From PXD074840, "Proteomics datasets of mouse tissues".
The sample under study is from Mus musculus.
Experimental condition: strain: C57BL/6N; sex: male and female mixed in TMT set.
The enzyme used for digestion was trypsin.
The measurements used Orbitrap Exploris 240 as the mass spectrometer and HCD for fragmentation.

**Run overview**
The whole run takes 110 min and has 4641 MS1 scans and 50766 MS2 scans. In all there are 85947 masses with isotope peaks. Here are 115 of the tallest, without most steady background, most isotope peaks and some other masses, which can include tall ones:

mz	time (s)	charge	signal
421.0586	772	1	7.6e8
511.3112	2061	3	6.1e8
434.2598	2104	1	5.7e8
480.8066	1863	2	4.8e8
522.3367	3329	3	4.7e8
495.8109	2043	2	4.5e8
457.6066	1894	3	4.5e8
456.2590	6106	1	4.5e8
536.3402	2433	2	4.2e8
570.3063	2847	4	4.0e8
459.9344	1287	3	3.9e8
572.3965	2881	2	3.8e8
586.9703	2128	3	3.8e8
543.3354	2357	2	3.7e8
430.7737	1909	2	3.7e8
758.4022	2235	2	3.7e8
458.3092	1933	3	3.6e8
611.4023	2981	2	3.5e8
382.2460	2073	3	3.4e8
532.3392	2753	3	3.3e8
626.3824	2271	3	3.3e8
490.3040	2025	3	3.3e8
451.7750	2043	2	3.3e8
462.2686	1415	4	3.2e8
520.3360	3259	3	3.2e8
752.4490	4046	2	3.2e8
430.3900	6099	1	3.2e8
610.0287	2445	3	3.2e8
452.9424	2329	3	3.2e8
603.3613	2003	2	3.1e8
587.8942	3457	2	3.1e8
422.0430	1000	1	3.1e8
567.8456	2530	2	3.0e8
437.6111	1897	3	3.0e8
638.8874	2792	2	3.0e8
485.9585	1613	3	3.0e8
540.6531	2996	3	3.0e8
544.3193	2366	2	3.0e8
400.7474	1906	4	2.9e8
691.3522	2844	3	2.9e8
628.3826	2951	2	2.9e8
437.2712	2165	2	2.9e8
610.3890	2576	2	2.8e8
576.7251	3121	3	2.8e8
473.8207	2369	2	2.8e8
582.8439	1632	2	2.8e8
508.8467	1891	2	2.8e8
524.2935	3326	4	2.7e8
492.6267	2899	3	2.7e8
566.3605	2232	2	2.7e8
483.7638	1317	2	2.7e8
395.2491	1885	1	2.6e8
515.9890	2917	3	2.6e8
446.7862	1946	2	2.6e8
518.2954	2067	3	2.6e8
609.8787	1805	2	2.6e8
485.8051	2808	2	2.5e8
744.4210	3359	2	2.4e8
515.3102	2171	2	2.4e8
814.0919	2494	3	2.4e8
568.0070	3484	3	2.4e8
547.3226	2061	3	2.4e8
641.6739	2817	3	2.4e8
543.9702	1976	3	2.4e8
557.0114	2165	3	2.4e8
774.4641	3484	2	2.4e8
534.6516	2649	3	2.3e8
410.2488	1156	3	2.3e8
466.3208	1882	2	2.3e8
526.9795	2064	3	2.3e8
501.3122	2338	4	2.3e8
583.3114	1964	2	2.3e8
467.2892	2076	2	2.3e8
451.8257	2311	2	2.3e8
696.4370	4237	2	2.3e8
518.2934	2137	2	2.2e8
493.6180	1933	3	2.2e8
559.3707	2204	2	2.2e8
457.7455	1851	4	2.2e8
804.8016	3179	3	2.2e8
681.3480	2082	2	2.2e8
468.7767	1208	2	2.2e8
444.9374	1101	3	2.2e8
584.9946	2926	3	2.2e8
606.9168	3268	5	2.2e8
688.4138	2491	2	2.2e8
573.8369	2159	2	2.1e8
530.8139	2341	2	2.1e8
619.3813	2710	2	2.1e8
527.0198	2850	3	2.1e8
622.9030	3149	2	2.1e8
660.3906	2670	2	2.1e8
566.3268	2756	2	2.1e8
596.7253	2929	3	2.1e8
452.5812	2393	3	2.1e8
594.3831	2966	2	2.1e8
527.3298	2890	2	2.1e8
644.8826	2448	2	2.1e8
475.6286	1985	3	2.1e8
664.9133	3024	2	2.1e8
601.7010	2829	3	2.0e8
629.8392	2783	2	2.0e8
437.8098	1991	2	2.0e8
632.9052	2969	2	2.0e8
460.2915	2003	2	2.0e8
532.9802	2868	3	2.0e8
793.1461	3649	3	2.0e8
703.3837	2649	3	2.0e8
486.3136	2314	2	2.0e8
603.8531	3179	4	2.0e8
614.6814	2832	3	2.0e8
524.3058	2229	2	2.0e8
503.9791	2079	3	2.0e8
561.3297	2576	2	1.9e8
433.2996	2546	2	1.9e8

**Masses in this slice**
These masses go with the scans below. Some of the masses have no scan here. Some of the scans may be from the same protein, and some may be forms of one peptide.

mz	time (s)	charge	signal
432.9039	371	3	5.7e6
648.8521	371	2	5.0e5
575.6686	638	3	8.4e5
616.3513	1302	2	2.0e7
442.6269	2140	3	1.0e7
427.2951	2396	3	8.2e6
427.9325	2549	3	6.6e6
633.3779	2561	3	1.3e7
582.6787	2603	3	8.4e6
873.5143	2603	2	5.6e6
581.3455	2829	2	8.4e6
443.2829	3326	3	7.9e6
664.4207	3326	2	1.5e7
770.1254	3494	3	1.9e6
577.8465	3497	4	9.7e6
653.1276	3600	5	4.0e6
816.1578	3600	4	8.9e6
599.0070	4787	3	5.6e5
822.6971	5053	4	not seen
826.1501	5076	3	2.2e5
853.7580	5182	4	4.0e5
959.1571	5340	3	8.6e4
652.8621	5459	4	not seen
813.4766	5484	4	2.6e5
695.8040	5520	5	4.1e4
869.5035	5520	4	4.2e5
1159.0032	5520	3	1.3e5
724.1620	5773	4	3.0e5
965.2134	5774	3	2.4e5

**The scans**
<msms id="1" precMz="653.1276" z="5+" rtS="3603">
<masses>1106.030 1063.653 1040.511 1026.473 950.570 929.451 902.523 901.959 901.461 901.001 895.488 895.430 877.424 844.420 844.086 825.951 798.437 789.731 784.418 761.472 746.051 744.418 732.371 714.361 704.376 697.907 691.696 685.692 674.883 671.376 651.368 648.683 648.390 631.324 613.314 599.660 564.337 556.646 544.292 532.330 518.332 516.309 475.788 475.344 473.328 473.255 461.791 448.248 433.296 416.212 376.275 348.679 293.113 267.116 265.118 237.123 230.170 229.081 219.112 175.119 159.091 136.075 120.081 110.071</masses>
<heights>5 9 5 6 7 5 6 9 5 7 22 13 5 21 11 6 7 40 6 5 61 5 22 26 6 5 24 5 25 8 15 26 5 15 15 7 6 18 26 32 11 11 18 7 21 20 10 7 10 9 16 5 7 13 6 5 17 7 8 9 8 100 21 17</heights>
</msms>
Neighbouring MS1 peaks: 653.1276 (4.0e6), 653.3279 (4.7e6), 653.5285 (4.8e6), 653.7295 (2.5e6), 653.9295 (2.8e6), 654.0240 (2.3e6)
ID: [TMT6plex]-DAGASTYMYEFEYRPSFVSAMRPK[TMT6plex]
Posterior probability: 0.99
Other possibilities: none
From: Carboxylesterase 1D (Ces1d, Q8VCT4)
Annotation:
m/z 136.075: immonium Y
m/z 746.051: y16+++
m/z 789.731: y17+++
m/z 544.292: b4
m/z 648.683: y14+++
m/z 714.361: b6-H2O
m/z 674.883: y10++
m/z 691.696: y15+++
m/z 732.371: b6
m/z 844.420: y18+++ iso1
m/z 120.081: immonium F
m/z 473.328: y2
m/z 473.255: b3
m/z 556.646: y12+++
m/z 230.170: intact tag
m/z 376.275: y1
m/z 631.324: b5
m/z 613.314: b5-H2O
m/z 895.430: b7
m/z 844.086: y18+++
m/z 293.113: int(YE)
m/z 599.660: y13+++
m/z 825.951: y12-NH3++
m/z 704.376: a6
m/z 265.118: int(TY)
m/z 1026.473: b8
m/z 744.418: y11-NH3++
m/z 877.424: b7-H2O
m/z 237.123: int(TY-CO)

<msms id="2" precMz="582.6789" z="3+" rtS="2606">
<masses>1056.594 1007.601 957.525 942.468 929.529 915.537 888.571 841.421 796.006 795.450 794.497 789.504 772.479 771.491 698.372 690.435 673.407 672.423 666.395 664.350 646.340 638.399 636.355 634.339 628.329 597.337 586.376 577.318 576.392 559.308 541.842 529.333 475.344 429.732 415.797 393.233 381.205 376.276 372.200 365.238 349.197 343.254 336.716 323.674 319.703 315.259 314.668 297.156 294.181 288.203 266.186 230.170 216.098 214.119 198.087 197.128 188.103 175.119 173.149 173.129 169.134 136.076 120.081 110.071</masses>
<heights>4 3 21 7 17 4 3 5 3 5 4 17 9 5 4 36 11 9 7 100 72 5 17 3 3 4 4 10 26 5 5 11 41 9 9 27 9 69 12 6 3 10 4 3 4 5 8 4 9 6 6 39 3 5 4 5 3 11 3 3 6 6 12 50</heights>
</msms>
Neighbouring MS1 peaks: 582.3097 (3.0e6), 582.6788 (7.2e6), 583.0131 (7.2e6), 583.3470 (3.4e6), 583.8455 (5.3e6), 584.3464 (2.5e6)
ID: [TMT6plex]-YPSSPPVVNTVK[TMT6plex]
Posterior probability: 0.99
Other possibilities: none
From: Carboxylesterase 1D (Ces1d, Q8VCT4)
Annotation:
m/z 664.350: b4
m/z 646.340: b4-H2O
m/z 376.276: y1
m/z 475.344: y2
m/z 230.170: intact tag
m/z 690.435: y4
m/z 393.233: b1
m/z 576.392: y3
m/z 957.525: b7
m/z 636.355: a4
m/z 789.504: y5
m/z 929.529: a7
m/z 673.407: y4-NH3
m/z 577.318: b3
m/z 294.181: int(PPV)
m/z 672.423: y4-H2O
m/z 772.479: y5-NH3
m/z 169.134: int(PV-CO)
m/z 365.238: a1
m/z 136.076: immonium Y
m/z 771.491: y5-H2O
m/z 214.119: int(VN)
m/z 559.308: b3-H2O
m/z 197.128: int(PV)
m/z 541.842: y8++
m/z 198.087: int(NT-H2O)
m/z 336.716: y4-H2O++
m/z 1056.594: b8
m/z 216.098: int(NT)
m/z 888.571: y6
m/z 188.103: int(NT-CO)

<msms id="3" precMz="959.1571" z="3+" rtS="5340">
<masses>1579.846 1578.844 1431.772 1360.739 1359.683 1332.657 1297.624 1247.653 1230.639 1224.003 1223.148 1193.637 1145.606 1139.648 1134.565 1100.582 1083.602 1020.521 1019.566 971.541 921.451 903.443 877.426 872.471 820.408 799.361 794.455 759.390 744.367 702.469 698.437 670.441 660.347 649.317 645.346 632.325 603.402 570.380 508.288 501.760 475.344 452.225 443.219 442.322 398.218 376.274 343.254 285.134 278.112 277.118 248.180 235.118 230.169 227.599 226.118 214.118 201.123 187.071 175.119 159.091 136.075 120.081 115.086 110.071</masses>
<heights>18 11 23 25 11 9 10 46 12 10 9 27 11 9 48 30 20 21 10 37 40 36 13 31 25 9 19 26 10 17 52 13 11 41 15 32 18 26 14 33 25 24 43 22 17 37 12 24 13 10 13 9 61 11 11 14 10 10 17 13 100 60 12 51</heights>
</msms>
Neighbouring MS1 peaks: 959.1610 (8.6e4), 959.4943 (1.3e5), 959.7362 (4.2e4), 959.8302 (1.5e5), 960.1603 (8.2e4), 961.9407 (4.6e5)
ID: [TMT6plex]-VGMDSTTVNYFALFEVINHSFVR
Posterior probability: 0.99
Other possibilities: none
From: Sorting nexin-27 (Snx27, Q3UHD6)
Annotation:
m/z 136.075: immonium Y
m/z 230.169: intact tag
m/z 120.081: immonium F
m/z 110.071: immonium H
m/z 1134.565: b9
m/z 1247.653: y10
m/z 921.451: b7
m/z 971.541: y8
m/z 903.443: b7-H2O
m/z 632.325: b4
m/z 872.471: y7
m/z 1100.582: y9
m/z 759.390: y6
m/z 820.408: b6
m/z 1360.739: y11
m/z 452.225: int(INHS)
m/z 1431.772: y12
m/z 1020.521: b8
m/z 1579.846: y13 iso1
m/z 175.119: y1
m/z 645.346: y5
m/z 508.288: y4
m/z 214.118: int(VN)
m/z 278.112: int(NY)
m/z 1230.639: y10-NH3
m/z 1578.844: y13
m/z 1297.624: b10
m/z 277.118: int(FE)
m/z 201.123: int(TV)

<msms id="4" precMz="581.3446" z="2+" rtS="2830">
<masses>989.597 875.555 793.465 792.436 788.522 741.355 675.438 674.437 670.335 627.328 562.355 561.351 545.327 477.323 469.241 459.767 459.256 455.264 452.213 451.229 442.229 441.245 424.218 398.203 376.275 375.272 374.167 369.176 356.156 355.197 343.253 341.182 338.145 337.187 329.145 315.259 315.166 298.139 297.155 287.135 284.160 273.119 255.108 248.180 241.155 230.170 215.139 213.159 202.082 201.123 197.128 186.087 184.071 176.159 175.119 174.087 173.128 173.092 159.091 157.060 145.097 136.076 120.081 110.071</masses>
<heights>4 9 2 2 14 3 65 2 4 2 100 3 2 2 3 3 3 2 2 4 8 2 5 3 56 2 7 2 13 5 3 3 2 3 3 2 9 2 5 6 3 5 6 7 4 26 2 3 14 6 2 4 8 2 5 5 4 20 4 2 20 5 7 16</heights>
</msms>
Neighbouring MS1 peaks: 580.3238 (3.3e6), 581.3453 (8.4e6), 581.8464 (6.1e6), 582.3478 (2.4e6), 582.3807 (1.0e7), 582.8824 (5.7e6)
ID: TANSLLWK[TMT6plex]
Posterior probability: 0.99
Other possibilities: none
From: Carboxylesterase 1D (Ces1d, Q8VCT4)
Annotation:
m/z 562.355: y2
m/z 675.438: y3
m/z 376.275: y1
m/z 230.170: intact tag
m/z 145.097: a2
m/z 173.092: b2
m/z 202.082: int(NS)
m/z 788.522: y4
m/z 356.156: b4-H2O
m/z 875.555: y5
m/z 315.166: int(NSL)
m/z 184.071: int(NS-H2O)
m/z 374.167: b4
m/z 255.108: int(ANS-H2O)
m/z 201.123: int(SL)
m/z 287.135: b3
m/z 297.155: int(NSL-H2O)
m/z 174.087: int(NS-CO)
m/z 273.119: int(ANS)
m/z 186.087: int(AN)
m/z 159.091: immonium W
m/z 173.128: int(SL-CO)
m/z 989.597: y6
m/z 469.241: b5-H2O
m/z 545.327: y2-NH3

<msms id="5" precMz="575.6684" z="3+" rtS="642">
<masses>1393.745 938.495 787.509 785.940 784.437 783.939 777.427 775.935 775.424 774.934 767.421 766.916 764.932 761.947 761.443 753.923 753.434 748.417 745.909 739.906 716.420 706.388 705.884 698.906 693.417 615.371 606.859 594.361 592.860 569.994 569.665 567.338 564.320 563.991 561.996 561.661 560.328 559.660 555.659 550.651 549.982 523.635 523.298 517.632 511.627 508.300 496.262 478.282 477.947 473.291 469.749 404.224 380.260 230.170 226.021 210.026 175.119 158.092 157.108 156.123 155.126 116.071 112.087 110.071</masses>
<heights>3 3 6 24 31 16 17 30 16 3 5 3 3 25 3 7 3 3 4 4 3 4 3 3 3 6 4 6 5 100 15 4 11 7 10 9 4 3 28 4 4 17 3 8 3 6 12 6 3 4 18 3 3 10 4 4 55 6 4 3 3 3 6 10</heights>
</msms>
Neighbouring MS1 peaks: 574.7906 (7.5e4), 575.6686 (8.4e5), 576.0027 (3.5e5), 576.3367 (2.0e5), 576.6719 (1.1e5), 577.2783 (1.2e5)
ID: [TMT6plex]-AK[TMT6plex]ESAQRPSHR
Posterior probability: 0.90
Other possibilities: none
From: Carboxylesterase 1D (Ces1d, Q8VCT4)
Annotation:
m/z 569.994: precursor-NH3+++
m/z 175.119: y1
m/z 469.749: y8++
m/z 569.665: precursor-H2O+++
m/z 496.262: y4
m/z 110.071: immonium H
m/z 230.170: intact tag
m/z 112.087: immonium R-NH3
m/z 787.509: b3
m/z 615.371: b7++
m/z 158.092: y1-NH3
m/z 157.108: y1-H2O
m/z 606.859: b7-NH3++
m/z 473.291: b5++
m/z 938.495: y8
m/z 698.906: b9-NH3++

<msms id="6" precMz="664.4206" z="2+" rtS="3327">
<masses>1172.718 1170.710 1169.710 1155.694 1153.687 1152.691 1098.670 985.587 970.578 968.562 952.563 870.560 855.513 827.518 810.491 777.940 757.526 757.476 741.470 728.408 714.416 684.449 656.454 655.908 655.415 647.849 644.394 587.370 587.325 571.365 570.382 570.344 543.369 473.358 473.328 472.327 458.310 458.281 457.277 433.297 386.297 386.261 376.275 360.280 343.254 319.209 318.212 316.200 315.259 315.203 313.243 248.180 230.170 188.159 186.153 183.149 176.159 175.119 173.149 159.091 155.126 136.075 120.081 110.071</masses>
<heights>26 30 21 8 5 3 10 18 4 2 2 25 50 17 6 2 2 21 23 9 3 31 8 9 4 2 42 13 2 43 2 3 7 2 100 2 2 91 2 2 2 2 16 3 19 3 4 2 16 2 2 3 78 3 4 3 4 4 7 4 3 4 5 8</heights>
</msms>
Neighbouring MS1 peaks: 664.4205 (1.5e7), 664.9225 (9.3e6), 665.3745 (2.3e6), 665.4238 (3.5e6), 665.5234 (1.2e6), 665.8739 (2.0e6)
ID: [TMT6plex]-LDLLGNPK[TMT6plex]
Posterior probability: 0.99
Other possibilities: none
From: Carboxylesterase 1D (Ces1d, Q8VCT4)
Annotation:
m/z 473.328: y2
m/z 458.281: b2
m/z 230.170: intact tag
m/z 855.513: b6
m/z 571.365: b3
m/z 644.394: y4
m/z 684.449: b4
m/z 870.560: y6
m/z 741.470: b5
m/z 757.476: y5
m/z 343.254: b1
m/z 985.587: y7
m/z 827.518: a6
m/z 315.259: a1
m/z 376.275: y1
m/z 587.370: y3
m/z 655.908: precursor-NH3++
m/z 656.454: a4
m/z 543.369: a3
m/z 655.415: precursor-H2O++
m/z 570.344: y3-NH3
m/z 952.563: b7
m/z 968.562: y7-NH3

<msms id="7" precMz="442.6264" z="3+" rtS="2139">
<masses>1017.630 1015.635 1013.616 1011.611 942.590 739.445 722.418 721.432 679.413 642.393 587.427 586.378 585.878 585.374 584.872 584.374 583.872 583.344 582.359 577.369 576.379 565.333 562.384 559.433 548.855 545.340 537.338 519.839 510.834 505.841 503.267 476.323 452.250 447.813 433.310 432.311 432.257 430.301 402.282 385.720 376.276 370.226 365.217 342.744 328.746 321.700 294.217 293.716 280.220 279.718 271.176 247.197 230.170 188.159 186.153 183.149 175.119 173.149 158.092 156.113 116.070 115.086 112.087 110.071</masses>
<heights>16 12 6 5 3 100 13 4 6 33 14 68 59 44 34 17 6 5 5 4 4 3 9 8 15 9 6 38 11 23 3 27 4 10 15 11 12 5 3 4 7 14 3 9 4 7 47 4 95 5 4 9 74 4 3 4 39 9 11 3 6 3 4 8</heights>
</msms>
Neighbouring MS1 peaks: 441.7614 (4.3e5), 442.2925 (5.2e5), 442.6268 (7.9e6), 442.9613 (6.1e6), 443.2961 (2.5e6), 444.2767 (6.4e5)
ID: [TMT6plex]-K[TMT6plex]PPLGSLR
Posterior probability: 0.99
Other possibilities: none
From: Carboxylesterase 1D (Ces1d, Q8VCT4) (or a close relative)
Annotation:
m/z 739.445: y7
m/z 230.170: intact tag
m/z 294.217: b1++
m/z 175.119: y1
m/z 519.839: b6++
m/z 642.393: y6
m/z 476.323: b5++
m/z 370.226: y7++
m/z 587.427: b1
m/z 722.418: y7-NH3
m/z 432.257: y4
m/z 158.092: y1-NH3
m/z 510.834: b6-H2O++
m/z 447.813: b4++
m/z 342.744: b2++
m/z 545.340: y5
m/z 559.433: a1
m/z 321.700: y6++
m/z 112.087: immonium R-NH3
m/z 576.379: b7++
m/z 721.432: y7-H2O
m/z 271.176: y2-NH3
m/z 452.250: int(PPLGS)
m/z 565.333: int(PPLGSL)
m/z 365.217: int(PPLG)

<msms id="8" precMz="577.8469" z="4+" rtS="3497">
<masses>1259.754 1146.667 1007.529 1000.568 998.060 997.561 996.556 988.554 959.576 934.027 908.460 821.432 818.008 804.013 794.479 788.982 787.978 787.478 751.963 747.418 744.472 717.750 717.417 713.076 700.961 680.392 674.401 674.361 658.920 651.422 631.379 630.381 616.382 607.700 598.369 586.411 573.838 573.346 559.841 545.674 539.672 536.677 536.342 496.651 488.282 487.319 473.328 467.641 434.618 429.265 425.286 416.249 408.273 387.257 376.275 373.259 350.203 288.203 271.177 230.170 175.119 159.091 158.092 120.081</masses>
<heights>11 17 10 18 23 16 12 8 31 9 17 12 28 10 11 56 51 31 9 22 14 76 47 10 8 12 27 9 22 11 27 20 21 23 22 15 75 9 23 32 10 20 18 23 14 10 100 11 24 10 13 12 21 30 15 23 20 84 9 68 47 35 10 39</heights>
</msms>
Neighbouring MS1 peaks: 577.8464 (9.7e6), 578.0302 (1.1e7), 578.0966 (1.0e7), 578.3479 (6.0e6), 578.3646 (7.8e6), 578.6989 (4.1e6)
ID: [TMT6plex]-LK[TMT6plex]DK[TMT6plex]EVSFWAELR
Posterior probability: 0.99
Other possibilities: none
From: Carboxylesterase 1D (Ces1d, Q8VCT4)
Annotation:
m/z 288.203: y2
m/z 230.170: intact tag
m/z 175.119: y1
m/z 120.081: immonium F
m/z 159.091: immonium W
m/z 545.674: b8+++
m/z 818.008: b8++
m/z 631.379: b10+++
m/z 434.618: b5+++
m/z 607.700: b9+++
m/z 496.651: b7+++
m/z 747.418: y10++
m/z 408.273: b3++
m/z 908.460: y7
m/z 488.282: y4
m/z 744.472: b7++
m/z 821.432: y6
m/z 467.641: b6+++
m/z 651.422: b5++
m/z 1007.529: y8
m/z 158.092: y1-NH3
m/z 573.346: precursor-H2O++++
m/z 674.361: y5
m/z 271.177: y2-NH3
m/z 700.961: b6++
Likely interfering peptide: [TMT6plex]-WK[TMT6plex]PFEIPK[TMT6plex], charge 3, m/z 578.03; its peaks: y1 376.275, y2 473.328, y3 586.411, y6 959.576, b5 1146.667, b6 1259.754

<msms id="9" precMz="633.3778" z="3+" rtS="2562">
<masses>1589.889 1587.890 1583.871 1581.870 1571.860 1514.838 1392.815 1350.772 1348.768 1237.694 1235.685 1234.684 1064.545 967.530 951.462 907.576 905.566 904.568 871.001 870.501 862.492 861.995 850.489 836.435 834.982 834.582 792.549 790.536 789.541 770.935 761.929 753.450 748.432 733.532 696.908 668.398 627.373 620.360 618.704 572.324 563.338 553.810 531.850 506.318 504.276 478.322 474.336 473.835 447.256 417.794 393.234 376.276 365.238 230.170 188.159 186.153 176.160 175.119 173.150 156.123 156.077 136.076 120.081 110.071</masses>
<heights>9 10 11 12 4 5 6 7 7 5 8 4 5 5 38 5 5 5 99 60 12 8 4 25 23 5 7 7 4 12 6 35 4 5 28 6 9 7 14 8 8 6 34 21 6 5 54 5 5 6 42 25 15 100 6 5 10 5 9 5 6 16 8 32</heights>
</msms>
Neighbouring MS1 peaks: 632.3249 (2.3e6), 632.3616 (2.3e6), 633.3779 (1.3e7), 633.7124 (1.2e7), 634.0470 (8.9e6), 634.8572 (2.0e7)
ID: [TMT6plex]-YLGGTDDLTK[TMT6plex]K[TMT6plex]
Posterior probability: 0.99
Other possibilities: none
From: Carboxylesterase 1D (Ces1d, Q8VCT4)
Annotation:
m/z 230.170: intact tag
m/z 474.336: y4++
m/z 393.234: b1
m/z 951.462: b7
m/z 753.450: y10++
m/z 531.850: y5++
m/z 696.908: y9++
m/z 836.435: b6
m/z 376.276: y1
m/z 506.318: b2
m/z 136.076: immonium Y
m/z 365.238: a1
m/z 627.373: precursor-H2O+++
m/z 563.338: b3
m/z 620.360: b4
m/z 761.929: b10++
m/z 668.398: y8++
m/z 1392.815: y9
m/z 417.794: y3++
m/z 733.532: y2
m/z 1064.545: b8
m/z 834.582: y3
m/z 478.322: a2

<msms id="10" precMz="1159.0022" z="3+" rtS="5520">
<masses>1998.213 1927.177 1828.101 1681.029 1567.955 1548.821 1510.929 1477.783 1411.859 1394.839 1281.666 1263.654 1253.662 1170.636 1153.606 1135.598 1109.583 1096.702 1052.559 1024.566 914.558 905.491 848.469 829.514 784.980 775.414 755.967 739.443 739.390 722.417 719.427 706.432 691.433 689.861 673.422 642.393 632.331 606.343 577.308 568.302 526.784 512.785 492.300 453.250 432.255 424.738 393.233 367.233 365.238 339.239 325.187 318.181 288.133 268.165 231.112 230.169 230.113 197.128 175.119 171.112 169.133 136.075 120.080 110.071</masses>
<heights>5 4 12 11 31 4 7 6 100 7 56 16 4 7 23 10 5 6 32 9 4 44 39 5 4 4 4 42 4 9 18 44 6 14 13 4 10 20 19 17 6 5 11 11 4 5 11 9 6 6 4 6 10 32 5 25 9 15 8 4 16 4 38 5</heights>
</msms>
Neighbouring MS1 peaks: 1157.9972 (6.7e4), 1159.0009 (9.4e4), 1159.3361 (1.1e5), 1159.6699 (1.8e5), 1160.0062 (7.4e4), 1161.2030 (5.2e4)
Relative to scan 7, the neutral mass is about 2149.13 Da heavier. Recurring here: scan 7's y1, y4, y6 and y7.
ID: [TMT6plex]-YVNLEGFTQPVAVFLGVPFAK[TMT6plex]PPLGSLR
Posterior probability: 0.99
Other possibilities: none
From: Carboxylesterase 1D (Ces1d, Q8VCT4)
Annotation:
m/z 1411.859: y11
m/z 1281.666: b9
m/z 706.432: y11++
m/z 905.491: b6
m/z 739.443: y7
m/z 848.469: b5
m/z 120.080: immonium F
m/z 1052.559: b7
m/z 268.165: int(PVA)
m/z 1567.955: y13
m/z 230.169: intact tag
m/z 1153.606: b8
m/z 606.343: b3
m/z 719.427: b4
m/z 169.133: int(PV-CO)
m/z 1263.654: b9-H2O
m/z 197.128: int(PV)
m/z 673.422: int(PFAK[TMT6plex])
m/z 1828.101: y15
m/z 492.300: b2
m/z 393.233: b1
m/z 1681.029: y14
m/z 1135.598: b8-H2O
m/z 367.233: int(PVAV)
m/z 722.417: y7-NH3
m/z 1024.566: a7
m/z 230.113: int(TQ)
m/z 175.119: y1
m/z 1510.929: y12
m/z 1394.839: y11-NH3
m/z 1096.702: y8
m/z 691.433: a4
m/z 318.181: int(AVF)
m/z 1477.783: b11
m/z 365.238: a1
m/z 1998.213: y17
m/z 325.187: int(QPV)
m/z 171.112: int(VA)
m/z 1548.821: b12
m/z 1253.662: a9
m/z 914.558: y15++
m/z 755.967: y12++
m/z 1927.177: y16
m/z 136.075: immonium Y
m/z 432.255: y4
m/z 642.393: y6

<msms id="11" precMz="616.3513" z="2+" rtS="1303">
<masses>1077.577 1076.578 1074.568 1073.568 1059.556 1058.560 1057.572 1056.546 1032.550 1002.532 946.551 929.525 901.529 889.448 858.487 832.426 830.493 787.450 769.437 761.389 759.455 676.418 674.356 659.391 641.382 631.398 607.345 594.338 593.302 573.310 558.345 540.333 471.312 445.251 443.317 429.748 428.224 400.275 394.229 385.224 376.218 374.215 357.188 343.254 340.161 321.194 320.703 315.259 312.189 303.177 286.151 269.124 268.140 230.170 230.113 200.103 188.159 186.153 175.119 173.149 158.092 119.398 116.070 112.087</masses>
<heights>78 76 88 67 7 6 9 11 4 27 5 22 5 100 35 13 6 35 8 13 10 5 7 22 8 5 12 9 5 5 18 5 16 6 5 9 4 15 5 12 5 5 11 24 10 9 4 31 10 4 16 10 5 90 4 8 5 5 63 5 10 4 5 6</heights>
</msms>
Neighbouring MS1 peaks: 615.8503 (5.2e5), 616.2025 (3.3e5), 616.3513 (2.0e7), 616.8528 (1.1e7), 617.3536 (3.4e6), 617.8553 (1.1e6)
ID: [TMT6plex]-IGASTQAAQR
Posterior probability: 0.99
Other possibilities: none
From: Carboxylesterase 1D (Ces1d, Q8VCT4)
Annotation:
m/z 889.448: y9
m/z 230.170: intact tag
m/z 175.119: y1
m/z 858.487: b7
m/z 787.450: b6
m/z 315.259: a1
m/z 343.254: b1
m/z 929.525: b8
m/z 659.391: b5
m/z 558.345: b4
m/z 471.312: b3
m/z 286.151: y2-NH3
m/z 400.275: b2
m/z 761.389: y7
m/z 832.426: y8
m/z 607.345: precursor-H2O++
m/z 357.188: y3-NH3
m/z 158.092: y1-NH3
m/z 759.455: a6
m/z 200.103: int(QA)
m/z 641.382: b5-H2O
m/z 769.437: b6-H2O
m/z 674.356: y6
m/z 830.493: a7
m/z 112.087: immonium R-NH3
m/z 445.251: y4
m/z 631.398: a5
m/z 573.310: y5
m/z 443.317: a3
m/z 374.215: y3
m/z 901.529: a8
m/z 540.333: b4-H2O
m/z 428.224: y4-NH3
m/z 230.113: int(TQ)
m/z 303.177: y2

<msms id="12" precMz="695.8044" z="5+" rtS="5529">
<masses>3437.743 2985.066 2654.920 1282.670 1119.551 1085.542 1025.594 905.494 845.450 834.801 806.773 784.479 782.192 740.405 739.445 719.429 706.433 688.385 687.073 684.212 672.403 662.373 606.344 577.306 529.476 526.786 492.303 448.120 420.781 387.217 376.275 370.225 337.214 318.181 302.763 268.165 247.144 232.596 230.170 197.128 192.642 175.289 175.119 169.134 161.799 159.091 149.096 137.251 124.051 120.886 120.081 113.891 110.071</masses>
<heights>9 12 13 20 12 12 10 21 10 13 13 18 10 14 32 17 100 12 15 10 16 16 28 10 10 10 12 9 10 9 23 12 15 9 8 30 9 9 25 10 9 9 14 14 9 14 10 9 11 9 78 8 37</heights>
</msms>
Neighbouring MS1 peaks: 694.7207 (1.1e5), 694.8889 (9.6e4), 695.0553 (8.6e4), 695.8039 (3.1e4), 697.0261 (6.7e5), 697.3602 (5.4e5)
Same neutral mass as scan 10, at another charge and at about the same time. Shared peaks include scan 10's b2, b3, b4, b6, y1, y7 and y11++.
ID: [TMT6plex]-YVNLEGFTQPVAVFLGVPFAK[TMT6plex]PPLGSLR
Posterior probability: 0.90
Other possibilities: none
From: Carboxylesterase 1D (Ces1d, Q8VCT4)
Annotation:
m/z 706.433: y11++
m/z 120.081: immonium F
m/z 739.445: y7
m/z 268.165: int(PVA)
m/z 606.344: b3
m/z 230.170: intact tag
m/z 905.494: b6
m/z 784.479: y13++
m/z 719.429: b4
m/z 175.119: y1
m/z 370.225: y7++
m/z 492.303: b2
m/z 318.181: int(AVF)

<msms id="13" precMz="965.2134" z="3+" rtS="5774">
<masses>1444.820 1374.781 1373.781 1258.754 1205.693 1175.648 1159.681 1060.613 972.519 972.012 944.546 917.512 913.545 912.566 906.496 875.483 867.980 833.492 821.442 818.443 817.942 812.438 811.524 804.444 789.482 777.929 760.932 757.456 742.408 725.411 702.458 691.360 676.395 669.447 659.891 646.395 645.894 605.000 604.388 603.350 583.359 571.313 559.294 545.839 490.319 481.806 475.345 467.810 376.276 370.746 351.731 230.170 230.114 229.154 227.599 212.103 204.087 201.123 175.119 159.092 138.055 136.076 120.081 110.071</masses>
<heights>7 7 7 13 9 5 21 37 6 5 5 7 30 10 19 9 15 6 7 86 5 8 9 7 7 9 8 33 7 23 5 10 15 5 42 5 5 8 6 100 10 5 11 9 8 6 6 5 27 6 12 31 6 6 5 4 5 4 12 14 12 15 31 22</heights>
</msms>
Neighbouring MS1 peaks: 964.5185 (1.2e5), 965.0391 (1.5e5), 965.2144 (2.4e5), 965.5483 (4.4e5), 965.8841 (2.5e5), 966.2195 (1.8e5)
ID: [TMT6plex]-K[TMT6plex]DLFQDLMADVVFGVPSVIVSR
Posterior probability: 0.99
Other possibilities: none
From: Carboxylesterase 1D (Ces1d, Q8VCT4)
Annotation:
m/z 603.350: b6++
m/z 818.443: b10++
m/z 659.891: b7++
m/z 1060.613: y10
m/z 757.456: y7
m/z 230.170: intact tag
m/z 120.081: immonium F
m/z 913.545: y9
m/z 725.411: b8++
m/z 1159.681: y11
m/z 867.980: b11++
m/z 1258.754: y12
m/z 351.731: b2++
m/z 175.119: y1
m/z 545.839: b5++
m/z 1205.693: b6
m/z 760.932: b9++
m/z 1374.781: y13 iso1
m/z 1444.820: y14
m/z 1373.781: y13
m/z 917.512: b12++
m/z 481.806: b4++
m/z 702.458: b2

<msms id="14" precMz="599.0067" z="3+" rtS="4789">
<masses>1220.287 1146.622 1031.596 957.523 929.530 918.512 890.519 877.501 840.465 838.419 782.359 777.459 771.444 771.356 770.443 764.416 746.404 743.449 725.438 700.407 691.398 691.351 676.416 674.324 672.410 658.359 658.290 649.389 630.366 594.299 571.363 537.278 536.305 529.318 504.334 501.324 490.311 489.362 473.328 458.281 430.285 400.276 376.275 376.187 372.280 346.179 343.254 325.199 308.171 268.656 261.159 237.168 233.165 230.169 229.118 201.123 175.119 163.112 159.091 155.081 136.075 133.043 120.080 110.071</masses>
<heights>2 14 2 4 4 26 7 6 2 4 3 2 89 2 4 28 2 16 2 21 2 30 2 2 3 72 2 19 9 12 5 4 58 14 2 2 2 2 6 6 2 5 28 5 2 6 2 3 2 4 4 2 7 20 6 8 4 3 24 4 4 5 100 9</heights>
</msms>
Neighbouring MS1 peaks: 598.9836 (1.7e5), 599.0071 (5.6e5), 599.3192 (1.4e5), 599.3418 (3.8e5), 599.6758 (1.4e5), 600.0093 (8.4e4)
ID: [TMT6plex]-GIEELFLDLC[Carbamidomethyl]K[TMT6plex]
Posterior probability: 0.99
Other possibilities: none
From: Ras-related protein Rab-21 (Rab21, P35282)
Annotation:
m/z 120.080: immonium F
m/z 771.444: b5
m/z 658.359: b4
m/z 536.305: y2
m/z 764.416: y4
m/z 376.275: y1
m/z 918.512: b6
m/z 230.169: intact tag
m/z 649.389: y3
m/z 743.449: a5
m/z 529.318: b3
m/z 1146.622: b8
m/z 630.366: a4
m/z 201.123: int(LD-CO)
m/z 890.519: a6
m/z 233.165: int(LF-CO)
m/z 877.501: y5
m/z 229.118: int(LD)
m/z 400.276: b2
m/z 376.187: int(FLD)
m/z 133.043: immonium C(cam)
m/z 268.656: y2++
m/z 261.159: int(LF)
m/z 325.199: y3++
m/z 1031.596: b7
m/z 746.404: y4-H2O
m/z 372.280: a2
m/z 501.324: a3

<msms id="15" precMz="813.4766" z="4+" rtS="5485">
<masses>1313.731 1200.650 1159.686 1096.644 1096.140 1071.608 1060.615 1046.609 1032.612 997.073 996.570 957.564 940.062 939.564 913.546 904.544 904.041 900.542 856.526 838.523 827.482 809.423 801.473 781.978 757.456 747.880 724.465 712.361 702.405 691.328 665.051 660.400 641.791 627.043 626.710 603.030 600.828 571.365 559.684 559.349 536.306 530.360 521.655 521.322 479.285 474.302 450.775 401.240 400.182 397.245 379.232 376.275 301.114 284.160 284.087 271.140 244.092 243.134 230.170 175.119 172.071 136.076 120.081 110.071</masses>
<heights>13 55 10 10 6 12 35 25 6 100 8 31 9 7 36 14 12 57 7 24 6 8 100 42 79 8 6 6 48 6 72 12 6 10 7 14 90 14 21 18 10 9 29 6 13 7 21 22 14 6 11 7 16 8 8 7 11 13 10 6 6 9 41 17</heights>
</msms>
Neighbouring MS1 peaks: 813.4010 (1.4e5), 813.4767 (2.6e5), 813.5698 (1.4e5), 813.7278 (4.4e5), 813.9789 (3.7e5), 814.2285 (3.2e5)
Relative to scan 13, the neutral mass is about 357.26 Da heavier. The peaks in common include scan 13's y1, y7, y9, y10 and y11. Shifted by that mass, divided by the ion's charge: that scan's b2++ to 530.360 (b3++ here), b5++ to 724.465 (b6++ here), b6++ to 781.978 (b7++ here), b7++ to 838.523 (b8++ here), b8++ to 904.041 (b9++ here).
ID: [TMT6plex]-K[TMT6plex]K[TMT6plex]DLFQDLMADVVFGVPSVIVSR
Posterior probability: 0.99
Other possibilities: none
From: Carboxylesterase 1D (Ces1d, Q8VCT4)
Annotation:
m/z 997.073: b11++
m/z 757.456: y7
m/z 665.051: b11+++
m/z 781.978: b7++
m/z 120.081: immonium F
m/z 913.546: y9
m/z 1060.615: y10
m/z 521.655: b7+++
m/z 1046.609: b12++
m/z 838.523: b8++
m/z 559.684: b8+++ iso1
m/z 559.349: b8+++
m/z 904.544: b9++ iso1
m/z 603.030: b9+++
m/z 660.400: y6
m/z 904.041: b9++
m/z 379.232: y7++
m/z 244.092: int(QD)
m/z 230.170: intact tag
m/z 627.043: b10+++ iso1
m/z 1096.644: b13++ iso1
m/z 1159.686: y11
m/z 530.360: b3++
m/z 940.062: b10++ iso1
m/z 284.160: int(VPS)
m/z 939.564: b10++
m/z 474.302: y4
m/z 626.710: b10+++
m/z 856.526: y8
m/z 1096.140: b13++
m/z 724.465: b6++
m/z 175.119: y1
m/z 397.245: int(PSVI)

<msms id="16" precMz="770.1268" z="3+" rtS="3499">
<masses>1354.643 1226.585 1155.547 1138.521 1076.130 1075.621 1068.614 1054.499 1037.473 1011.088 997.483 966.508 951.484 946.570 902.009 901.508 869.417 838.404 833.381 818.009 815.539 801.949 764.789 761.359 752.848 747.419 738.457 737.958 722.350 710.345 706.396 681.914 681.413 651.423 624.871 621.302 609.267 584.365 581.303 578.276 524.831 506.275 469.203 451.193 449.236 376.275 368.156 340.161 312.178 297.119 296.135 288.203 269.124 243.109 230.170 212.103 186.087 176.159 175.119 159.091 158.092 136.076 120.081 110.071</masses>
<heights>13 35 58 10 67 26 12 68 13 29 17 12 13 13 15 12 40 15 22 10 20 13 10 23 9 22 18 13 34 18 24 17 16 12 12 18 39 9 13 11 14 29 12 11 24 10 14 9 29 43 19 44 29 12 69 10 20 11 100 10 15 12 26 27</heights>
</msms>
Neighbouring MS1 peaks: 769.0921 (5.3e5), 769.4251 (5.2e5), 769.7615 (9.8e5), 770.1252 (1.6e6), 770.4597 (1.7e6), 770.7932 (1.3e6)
Same neutral mass as scan 8, in a different charge state and at about the same time. The peaks in common include that scan's b5++, b8++, y1, y2 and y10++.
ID: [TMT6plex]-LK[TMT6plex]DK[TMT6plex]EVSFWAELR
Posterior probability: 0.99
Other possibilities: none
From: Carboxylesterase 1D (Ces1d, Q8VCT4)
Annotation:
m/z 175.119: y1
m/z 230.170: intact tag
m/z 288.203: y2
m/z 1011.088: b11++
m/z 120.081: immonium F
m/z 747.419: y10++
m/z 815.539: b3
m/z 158.092: y1-NH3
m/z 946.570: b10++
m/z 651.423: b5++
m/z 818.009: b8++
m/z 159.091: immonium W

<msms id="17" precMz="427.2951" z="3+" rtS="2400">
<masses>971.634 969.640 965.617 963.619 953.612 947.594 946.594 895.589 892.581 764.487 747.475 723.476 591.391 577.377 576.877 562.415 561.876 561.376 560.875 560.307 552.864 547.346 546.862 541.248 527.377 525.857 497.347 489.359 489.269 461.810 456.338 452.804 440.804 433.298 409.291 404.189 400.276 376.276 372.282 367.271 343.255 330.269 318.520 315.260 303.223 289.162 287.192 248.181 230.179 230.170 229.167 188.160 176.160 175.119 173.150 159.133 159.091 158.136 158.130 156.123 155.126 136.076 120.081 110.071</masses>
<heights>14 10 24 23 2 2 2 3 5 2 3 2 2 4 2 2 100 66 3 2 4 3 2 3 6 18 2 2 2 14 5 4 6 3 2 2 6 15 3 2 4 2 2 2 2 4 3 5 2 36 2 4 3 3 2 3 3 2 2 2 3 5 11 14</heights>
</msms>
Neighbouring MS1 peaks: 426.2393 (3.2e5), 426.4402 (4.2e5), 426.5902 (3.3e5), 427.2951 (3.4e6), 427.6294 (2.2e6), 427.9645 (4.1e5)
ID: unknown

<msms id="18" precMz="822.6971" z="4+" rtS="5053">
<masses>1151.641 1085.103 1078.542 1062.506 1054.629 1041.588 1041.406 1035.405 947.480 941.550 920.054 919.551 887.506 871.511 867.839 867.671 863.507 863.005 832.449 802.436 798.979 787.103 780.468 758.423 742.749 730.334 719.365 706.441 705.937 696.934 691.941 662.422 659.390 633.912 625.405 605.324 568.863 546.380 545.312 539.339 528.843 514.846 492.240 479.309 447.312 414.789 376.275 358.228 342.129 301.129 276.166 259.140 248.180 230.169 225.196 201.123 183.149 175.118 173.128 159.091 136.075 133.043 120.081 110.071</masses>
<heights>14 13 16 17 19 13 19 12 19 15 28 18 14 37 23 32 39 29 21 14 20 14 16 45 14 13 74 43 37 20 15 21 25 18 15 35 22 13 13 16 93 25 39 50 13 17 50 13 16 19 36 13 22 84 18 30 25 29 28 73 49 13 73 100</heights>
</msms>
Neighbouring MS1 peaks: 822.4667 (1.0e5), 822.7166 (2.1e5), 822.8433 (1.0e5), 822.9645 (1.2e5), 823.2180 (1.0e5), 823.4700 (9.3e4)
ID: no reliable match

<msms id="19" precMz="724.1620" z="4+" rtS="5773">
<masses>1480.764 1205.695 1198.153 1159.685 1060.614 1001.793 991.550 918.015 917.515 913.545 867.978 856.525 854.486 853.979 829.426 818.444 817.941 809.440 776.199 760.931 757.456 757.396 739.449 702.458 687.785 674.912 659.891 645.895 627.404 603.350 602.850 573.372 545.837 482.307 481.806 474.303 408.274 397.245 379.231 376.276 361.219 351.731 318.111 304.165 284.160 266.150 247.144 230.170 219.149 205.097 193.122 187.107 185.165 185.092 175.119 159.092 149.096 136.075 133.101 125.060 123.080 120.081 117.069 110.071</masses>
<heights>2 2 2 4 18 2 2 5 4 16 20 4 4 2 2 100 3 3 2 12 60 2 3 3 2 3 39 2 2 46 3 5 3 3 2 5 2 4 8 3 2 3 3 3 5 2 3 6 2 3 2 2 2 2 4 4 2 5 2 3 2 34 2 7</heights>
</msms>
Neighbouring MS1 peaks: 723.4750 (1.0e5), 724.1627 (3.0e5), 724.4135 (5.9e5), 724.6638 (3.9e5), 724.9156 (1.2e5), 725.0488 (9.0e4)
The same neutral mass as scan 13, in a different charge state and at about the same time. Shared peaks include scan 13's b10++, b11++, b12++, y1, y7, y9, y10 and y11.
ID: [TMT6plex]-K[TMT6plex]DLFQDLMADVVFGVPSVIVSR
Posterior probability: 0.99
Other possibilities: none
From: Carboxylesterase 1D (Ces1d, Q8VCT4)
Annotation:
m/z 818.444: b10++
m/z 757.456: y7
m/z 603.350: b6++
m/z 659.891: b7++
m/z 120.081: immonium F
m/z 867.978: b11++
m/z 1060.614: y10
m/z 913.545: y9
m/z 760.931: b9++
m/z 379.231: y7++
m/z 230.170: intact tag
m/z 284.160: int(VPS)
m/z 573.372: y5
m/z 918.015: b12++ iso1
m/z 474.303: y4
m/z 397.245: int(PSVI)
m/z 856.525: y8
m/z 1159.685: y11
m/z 917.515: b12++
m/z 175.119: y1
m/z 545.837: b5++
m/z 205.097: int(FG)
m/z 351.731: b2++
m/z 318.111: int(MAD)
m/z 809.440: b10-H2O++
m/z 247.144: int(VF)
m/z 702.458: b2
m/z 304.165: int(VFG)
m/z 739.449: y7-H2O
m/z 361.219: y3
m/z 185.092: int(PS)
m/z 408.274: b3++
m/z 187.107: int(SV)
m/z 219.149: int(VF-CO)
m/z 1205.695: b6
m/z 481.806: b4++
m/z 266.150: int(VPS-H2O)

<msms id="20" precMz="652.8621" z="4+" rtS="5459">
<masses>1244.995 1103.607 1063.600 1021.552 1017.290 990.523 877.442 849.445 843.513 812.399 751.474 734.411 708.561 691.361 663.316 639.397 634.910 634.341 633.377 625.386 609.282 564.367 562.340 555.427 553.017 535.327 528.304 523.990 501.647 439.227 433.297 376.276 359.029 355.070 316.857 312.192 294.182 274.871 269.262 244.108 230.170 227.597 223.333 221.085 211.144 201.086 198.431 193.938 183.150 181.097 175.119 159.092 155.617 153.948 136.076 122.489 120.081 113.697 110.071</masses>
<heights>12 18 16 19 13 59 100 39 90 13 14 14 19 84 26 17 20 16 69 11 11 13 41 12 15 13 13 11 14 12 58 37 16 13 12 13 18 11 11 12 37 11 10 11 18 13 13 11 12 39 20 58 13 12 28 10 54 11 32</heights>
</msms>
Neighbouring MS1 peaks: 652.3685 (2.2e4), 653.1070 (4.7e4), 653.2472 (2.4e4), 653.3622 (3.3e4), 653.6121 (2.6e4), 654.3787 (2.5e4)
ID: [TMT6plex]-QEFGWIIPTLMGYPLAEGK[TMT6plex]
Posterior probability: 0.99
Other possibilities: none
From: Carboxylesterase 1D (Ces1d, Q8VCT4)
Annotation:
m/z 877.442: b5
m/z 843.513: y6
m/z 691.361: b4
m/z 633.377: y4
m/z 990.523: b6
m/z 433.297: y2
m/z 159.092: immonium W
m/z 120.081: immonium F
m/z 562.340: y3
m/z 849.445: a5
m/z 376.276: y1
m/z 230.170: intact tag
m/z 136.076: immonium Y
m/z 663.316: int(PTLMGY)
m/z 211.144: int(IP)
m/z 1103.607: b7
m/z 294.182: int(IPT-H2O)
m/z 634.341: b3
m/z 1063.600: y8
m/z 201.086: int(AE)
m/z 312.192: int(IPT)
m/z 183.150: int(IP-CO)
m/z 244.108: int(GW)

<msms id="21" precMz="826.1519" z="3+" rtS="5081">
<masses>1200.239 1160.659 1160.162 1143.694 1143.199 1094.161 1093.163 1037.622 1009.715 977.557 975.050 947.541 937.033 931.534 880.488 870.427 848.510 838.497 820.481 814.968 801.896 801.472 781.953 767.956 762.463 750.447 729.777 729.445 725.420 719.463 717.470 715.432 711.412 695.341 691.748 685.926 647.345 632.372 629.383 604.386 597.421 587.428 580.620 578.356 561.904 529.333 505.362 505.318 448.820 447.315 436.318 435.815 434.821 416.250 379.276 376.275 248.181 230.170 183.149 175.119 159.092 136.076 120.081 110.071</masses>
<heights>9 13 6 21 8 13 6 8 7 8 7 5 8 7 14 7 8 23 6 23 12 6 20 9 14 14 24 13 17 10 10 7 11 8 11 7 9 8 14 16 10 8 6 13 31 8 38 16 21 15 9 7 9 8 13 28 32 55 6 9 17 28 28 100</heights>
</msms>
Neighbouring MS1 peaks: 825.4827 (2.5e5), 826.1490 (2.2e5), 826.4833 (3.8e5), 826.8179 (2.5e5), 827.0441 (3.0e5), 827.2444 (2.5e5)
ID: [TMT6plex]-WLIK[TMT6plex]EELEEMLVEK[TMT6plex]
Posterior probability: 0.99
Other possibilities: none
From: Small ribosomal subunit protein uS9m (Mrps9, Q9D7N3)
Annotation:
m/z 230.170: intact tag
m/z 376.275: y1
m/z 814.968: b9++
m/z 159.092: immonium W
m/z 505.318: y2
m/z 604.386: y3
m/z 750.447: b8++
m/z 880.488: b10++
m/z 629.383: b6++
m/z 717.470: y4
m/z 848.510: y5
m/z 416.250: b1
m/z 937.033: b11++
m/z 529.333: b2
m/z 977.557: y6
m/z 685.926: b7++
m/z 820.481: precursor-NH3+++

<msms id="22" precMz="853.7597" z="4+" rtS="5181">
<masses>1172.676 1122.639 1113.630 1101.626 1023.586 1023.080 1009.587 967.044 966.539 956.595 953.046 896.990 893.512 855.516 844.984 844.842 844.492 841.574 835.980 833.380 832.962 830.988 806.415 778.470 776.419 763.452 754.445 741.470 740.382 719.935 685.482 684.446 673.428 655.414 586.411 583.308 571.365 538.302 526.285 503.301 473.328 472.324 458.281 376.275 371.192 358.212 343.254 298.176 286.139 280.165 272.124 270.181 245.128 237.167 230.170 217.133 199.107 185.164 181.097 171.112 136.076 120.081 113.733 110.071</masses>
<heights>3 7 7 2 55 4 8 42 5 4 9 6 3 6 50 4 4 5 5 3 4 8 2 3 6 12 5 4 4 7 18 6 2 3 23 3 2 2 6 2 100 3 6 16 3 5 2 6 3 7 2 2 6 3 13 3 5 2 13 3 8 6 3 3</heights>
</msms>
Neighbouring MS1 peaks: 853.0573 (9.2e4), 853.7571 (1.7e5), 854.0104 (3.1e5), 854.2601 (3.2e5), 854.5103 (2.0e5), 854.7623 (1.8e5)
Relative to scan 6, this peptide measures about 2084.18 Da heavier. Recurring here: scan 6's b1, b2, b3, b4, b5, b6, y1 and y2.
ID: [TMT6plex]-LDLLGNPK[TMT6plex]ESYPFLPTVIDGVVLPK[TMT6plex]
Posterior probability: 0.99
Other possibilities: none
From: Carboxylesterase 1D (Ces1d, Q8VCT4)
Annotation:
m/z 473.328: y2
m/z 1023.586: b14++
m/z 844.984: b11++
m/z 967.044: b13++
m/z 586.411: y3
m/z 685.482: y4
m/z 376.275: y1
m/z 181.097: int(PT-H2O)
m/z 230.170: intact tag
m/z 763.452: b10++
m/z 136.076: immonium Y
m/z 719.935: b9++
m/z 1122.639: b16++
m/z 280.165: int(PTV-H2O)
m/z 1113.630: b16-H2O++
m/z 855.516: b6
m/z 458.281: b2
m/z 245.128: int(PF)
m/z 120.081: immonium F
m/z 684.446: b4
m/z 298.176: int(PTV)
m/z 526.285: int(PTVID)
m/z 199.107: int(PT)
m/z 835.980: b11-H2O++
m/z 754.445: b10-H2O++
m/z 841.574: y6
m/z 358.212: int(PFL)
m/z 956.595: y7
m/z 741.470: b5
m/z 171.112: int(LG)
m/z 237.167: y2++
m/z 217.133: int(PF-CO)
m/z 655.414: b8++
m/z 583.308: int(PTVIDG)
m/z 286.139: int(IDG)
m/z 893.512: b12++
m/z 371.192: int(DGVV)
m/z 571.365: b3
m/z 272.124: int(DGV)
m/z 343.254: b1

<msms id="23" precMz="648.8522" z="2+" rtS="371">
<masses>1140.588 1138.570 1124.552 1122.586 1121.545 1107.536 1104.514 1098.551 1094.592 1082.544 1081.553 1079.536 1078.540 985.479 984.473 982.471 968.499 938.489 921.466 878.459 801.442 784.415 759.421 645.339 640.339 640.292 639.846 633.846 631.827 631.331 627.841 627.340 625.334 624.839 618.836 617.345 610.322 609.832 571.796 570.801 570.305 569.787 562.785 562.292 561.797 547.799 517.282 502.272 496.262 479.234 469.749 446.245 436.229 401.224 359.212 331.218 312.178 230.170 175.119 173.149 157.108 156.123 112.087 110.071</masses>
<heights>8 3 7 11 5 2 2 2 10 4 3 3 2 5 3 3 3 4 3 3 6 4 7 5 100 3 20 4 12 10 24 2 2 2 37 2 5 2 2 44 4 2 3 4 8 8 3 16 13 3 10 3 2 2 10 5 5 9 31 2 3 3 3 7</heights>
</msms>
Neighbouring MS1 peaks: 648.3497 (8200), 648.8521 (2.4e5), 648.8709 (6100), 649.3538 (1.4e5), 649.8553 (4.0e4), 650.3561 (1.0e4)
Compared with scan 5, this peptide measures about 428.29 Da lighter. The peaks in common include scan 5's y1, y4, y8 and y8++. Shifted by that mass, divided by the ion's charge: that scan's b3 to 359.212 (b1 here), b7++ to 401.224 (b5++ here).
ID: [TMT6plex]-ESAQRPSHR
Posterior probability: 0.99
Other possibilities: none
From: Carboxylesterase 1D (Ces1d, Q8VCT4)
Annotation:
m/z 640.339: precursor-NH3++
m/z 175.119: y1
m/z 639.846: precursor-H2O++
m/z 496.262: y4
m/z 1122.586: b8
m/z 359.212: b1
m/z 469.749: y8++
m/z 1094.592: a8
m/z 230.170: intact tag
m/z 561.797: b8++
m/z 110.071: immonium H
m/z 801.442: b5
m/z 331.218: a1
m/z 312.178: y2
m/z 645.339: b4
m/z 938.489: y8
m/z 784.415: b5-NH3
m/z 446.245: b2
m/z 157.108: y1-H2O
m/z 112.087: immonium R-NH3
m/z 968.499: b7-NH3
m/z 479.234: y4-NH3
m/z 517.282: b3
m/z 921.466: y8-NH3
m/z 401.224: b5++
m/z 617.345: a4

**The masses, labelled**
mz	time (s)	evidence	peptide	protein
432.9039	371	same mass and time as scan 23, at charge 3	[TMT6plex]-ESAQRPSHR	Ces1d
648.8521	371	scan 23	[TMT6plex]-ESAQRPSHR	Ces1d
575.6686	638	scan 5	[TMT6plex]-AK[TMT6plex]ESAQRPSHR	Ces1d
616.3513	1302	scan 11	[TMT6plex]-IGASTQAAQR	Ces1d
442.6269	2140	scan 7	[TMT6plex]-K[TMT6plex]PPLGSLR	Ces1d (or a close relative)
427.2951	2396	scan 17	no label	-
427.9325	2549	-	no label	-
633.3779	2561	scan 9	[TMT6plex]-YLGGTDDLTK[TMT6plex]K[TMT6plex]	Ces1d
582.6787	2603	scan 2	[TMT6plex]-YPSSPPVVNTVK[TMT6plex]	Ces1d
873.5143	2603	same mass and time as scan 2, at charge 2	[TMT6plex]-YPSSPPVVNTVK[TMT6plex]	Ces1d
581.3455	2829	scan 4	TANSLLWK[TMT6plex]	Ces1d
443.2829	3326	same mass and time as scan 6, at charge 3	[TMT6plex]-LDLLGNPK[TMT6plex]	Ces1d
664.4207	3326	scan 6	[TMT6plex]-LDLLGNPK[TMT6plex]	Ces1d
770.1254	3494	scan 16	[TMT6plex]-LK[TMT6plex]DK[TMT6plex]EVSFWAELR	Ces1d
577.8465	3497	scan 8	[TMT6plex]-LK[TMT6plex]DK[TMT6plex]EVSFWAELR	Ces1d
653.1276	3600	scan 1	[TMT6plex]-DAGASTYMYEFEYRPSFVSAMRPK[TMT6plex]	Ces1d
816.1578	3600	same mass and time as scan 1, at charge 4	[TMT6plex]-DAGASTYMYEFEYRPSFVSAMRPK[TMT6plex]	Ces1d
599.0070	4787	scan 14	[TMT6plex]-GIEELFLDLC[Carbamidomethyl]K[TMT6plex]	Rab21
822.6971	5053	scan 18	no label	-
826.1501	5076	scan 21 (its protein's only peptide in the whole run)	[TMT6plex]-WLIK[TMT6plex]EELEEMLVEK[TMT6plex]	Mrps9 (rests on one peptide)
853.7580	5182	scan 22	[TMT6plex]-LDLLGNPK[TMT6plex]ESYPFLPTVIDGVVLPK[TMT6plex]	Ces1d
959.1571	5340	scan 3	[TMT6plex]-VGMDSTTVNYFALFEVINHSFVR	Snx27
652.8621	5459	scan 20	[TMT6plex]-QEFGWIIPTLMGYPLAEGK[TMT6plex]	Ces1d
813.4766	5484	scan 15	[TMT6plex]-K[TMT6plex]K[TMT6plex]DLFQDLMADVVFGVPSVIVSR	Ces1d
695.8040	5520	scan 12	[TMT6plex]-YVNLEGFTQPVAVFLGVPFAK[TMT6plex]PPLGSLR	Ces1d
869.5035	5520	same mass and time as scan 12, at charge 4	[TMT6plex]-YVNLEGFTQPVAVFLGVPFAK[TMT6plex]PPLGSLR	Ces1d
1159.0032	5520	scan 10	[TMT6plex]-YVNLEGFTQPVAVFLGVPFAK[TMT6plex]PPLGSLR	Ces1d
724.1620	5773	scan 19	[TMT6plex]-K[TMT6plex]DLFQDLMADVVFGVPSVIVSR	Ces1d
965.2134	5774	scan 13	[TMT6plex]-K[TMT6plex]DLFQDLMADVVFGVPSVIVSR	Ces1d

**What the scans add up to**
- Scans 1, 2, 4, 5, 6, 7, 8, 9, 10, 11, 12, 13, 15, 16, 19, 20, 22 and 23: 15 peptides of Carboxylesterase 1D (Ces1d, Q8VCT4). These scans cover residues 19-30, 37-64, 305-329, 352-370, 375-382, 401-433, 437-460 and 527-560 of its 565 residues. 1 of the peptides could also come from a close relative.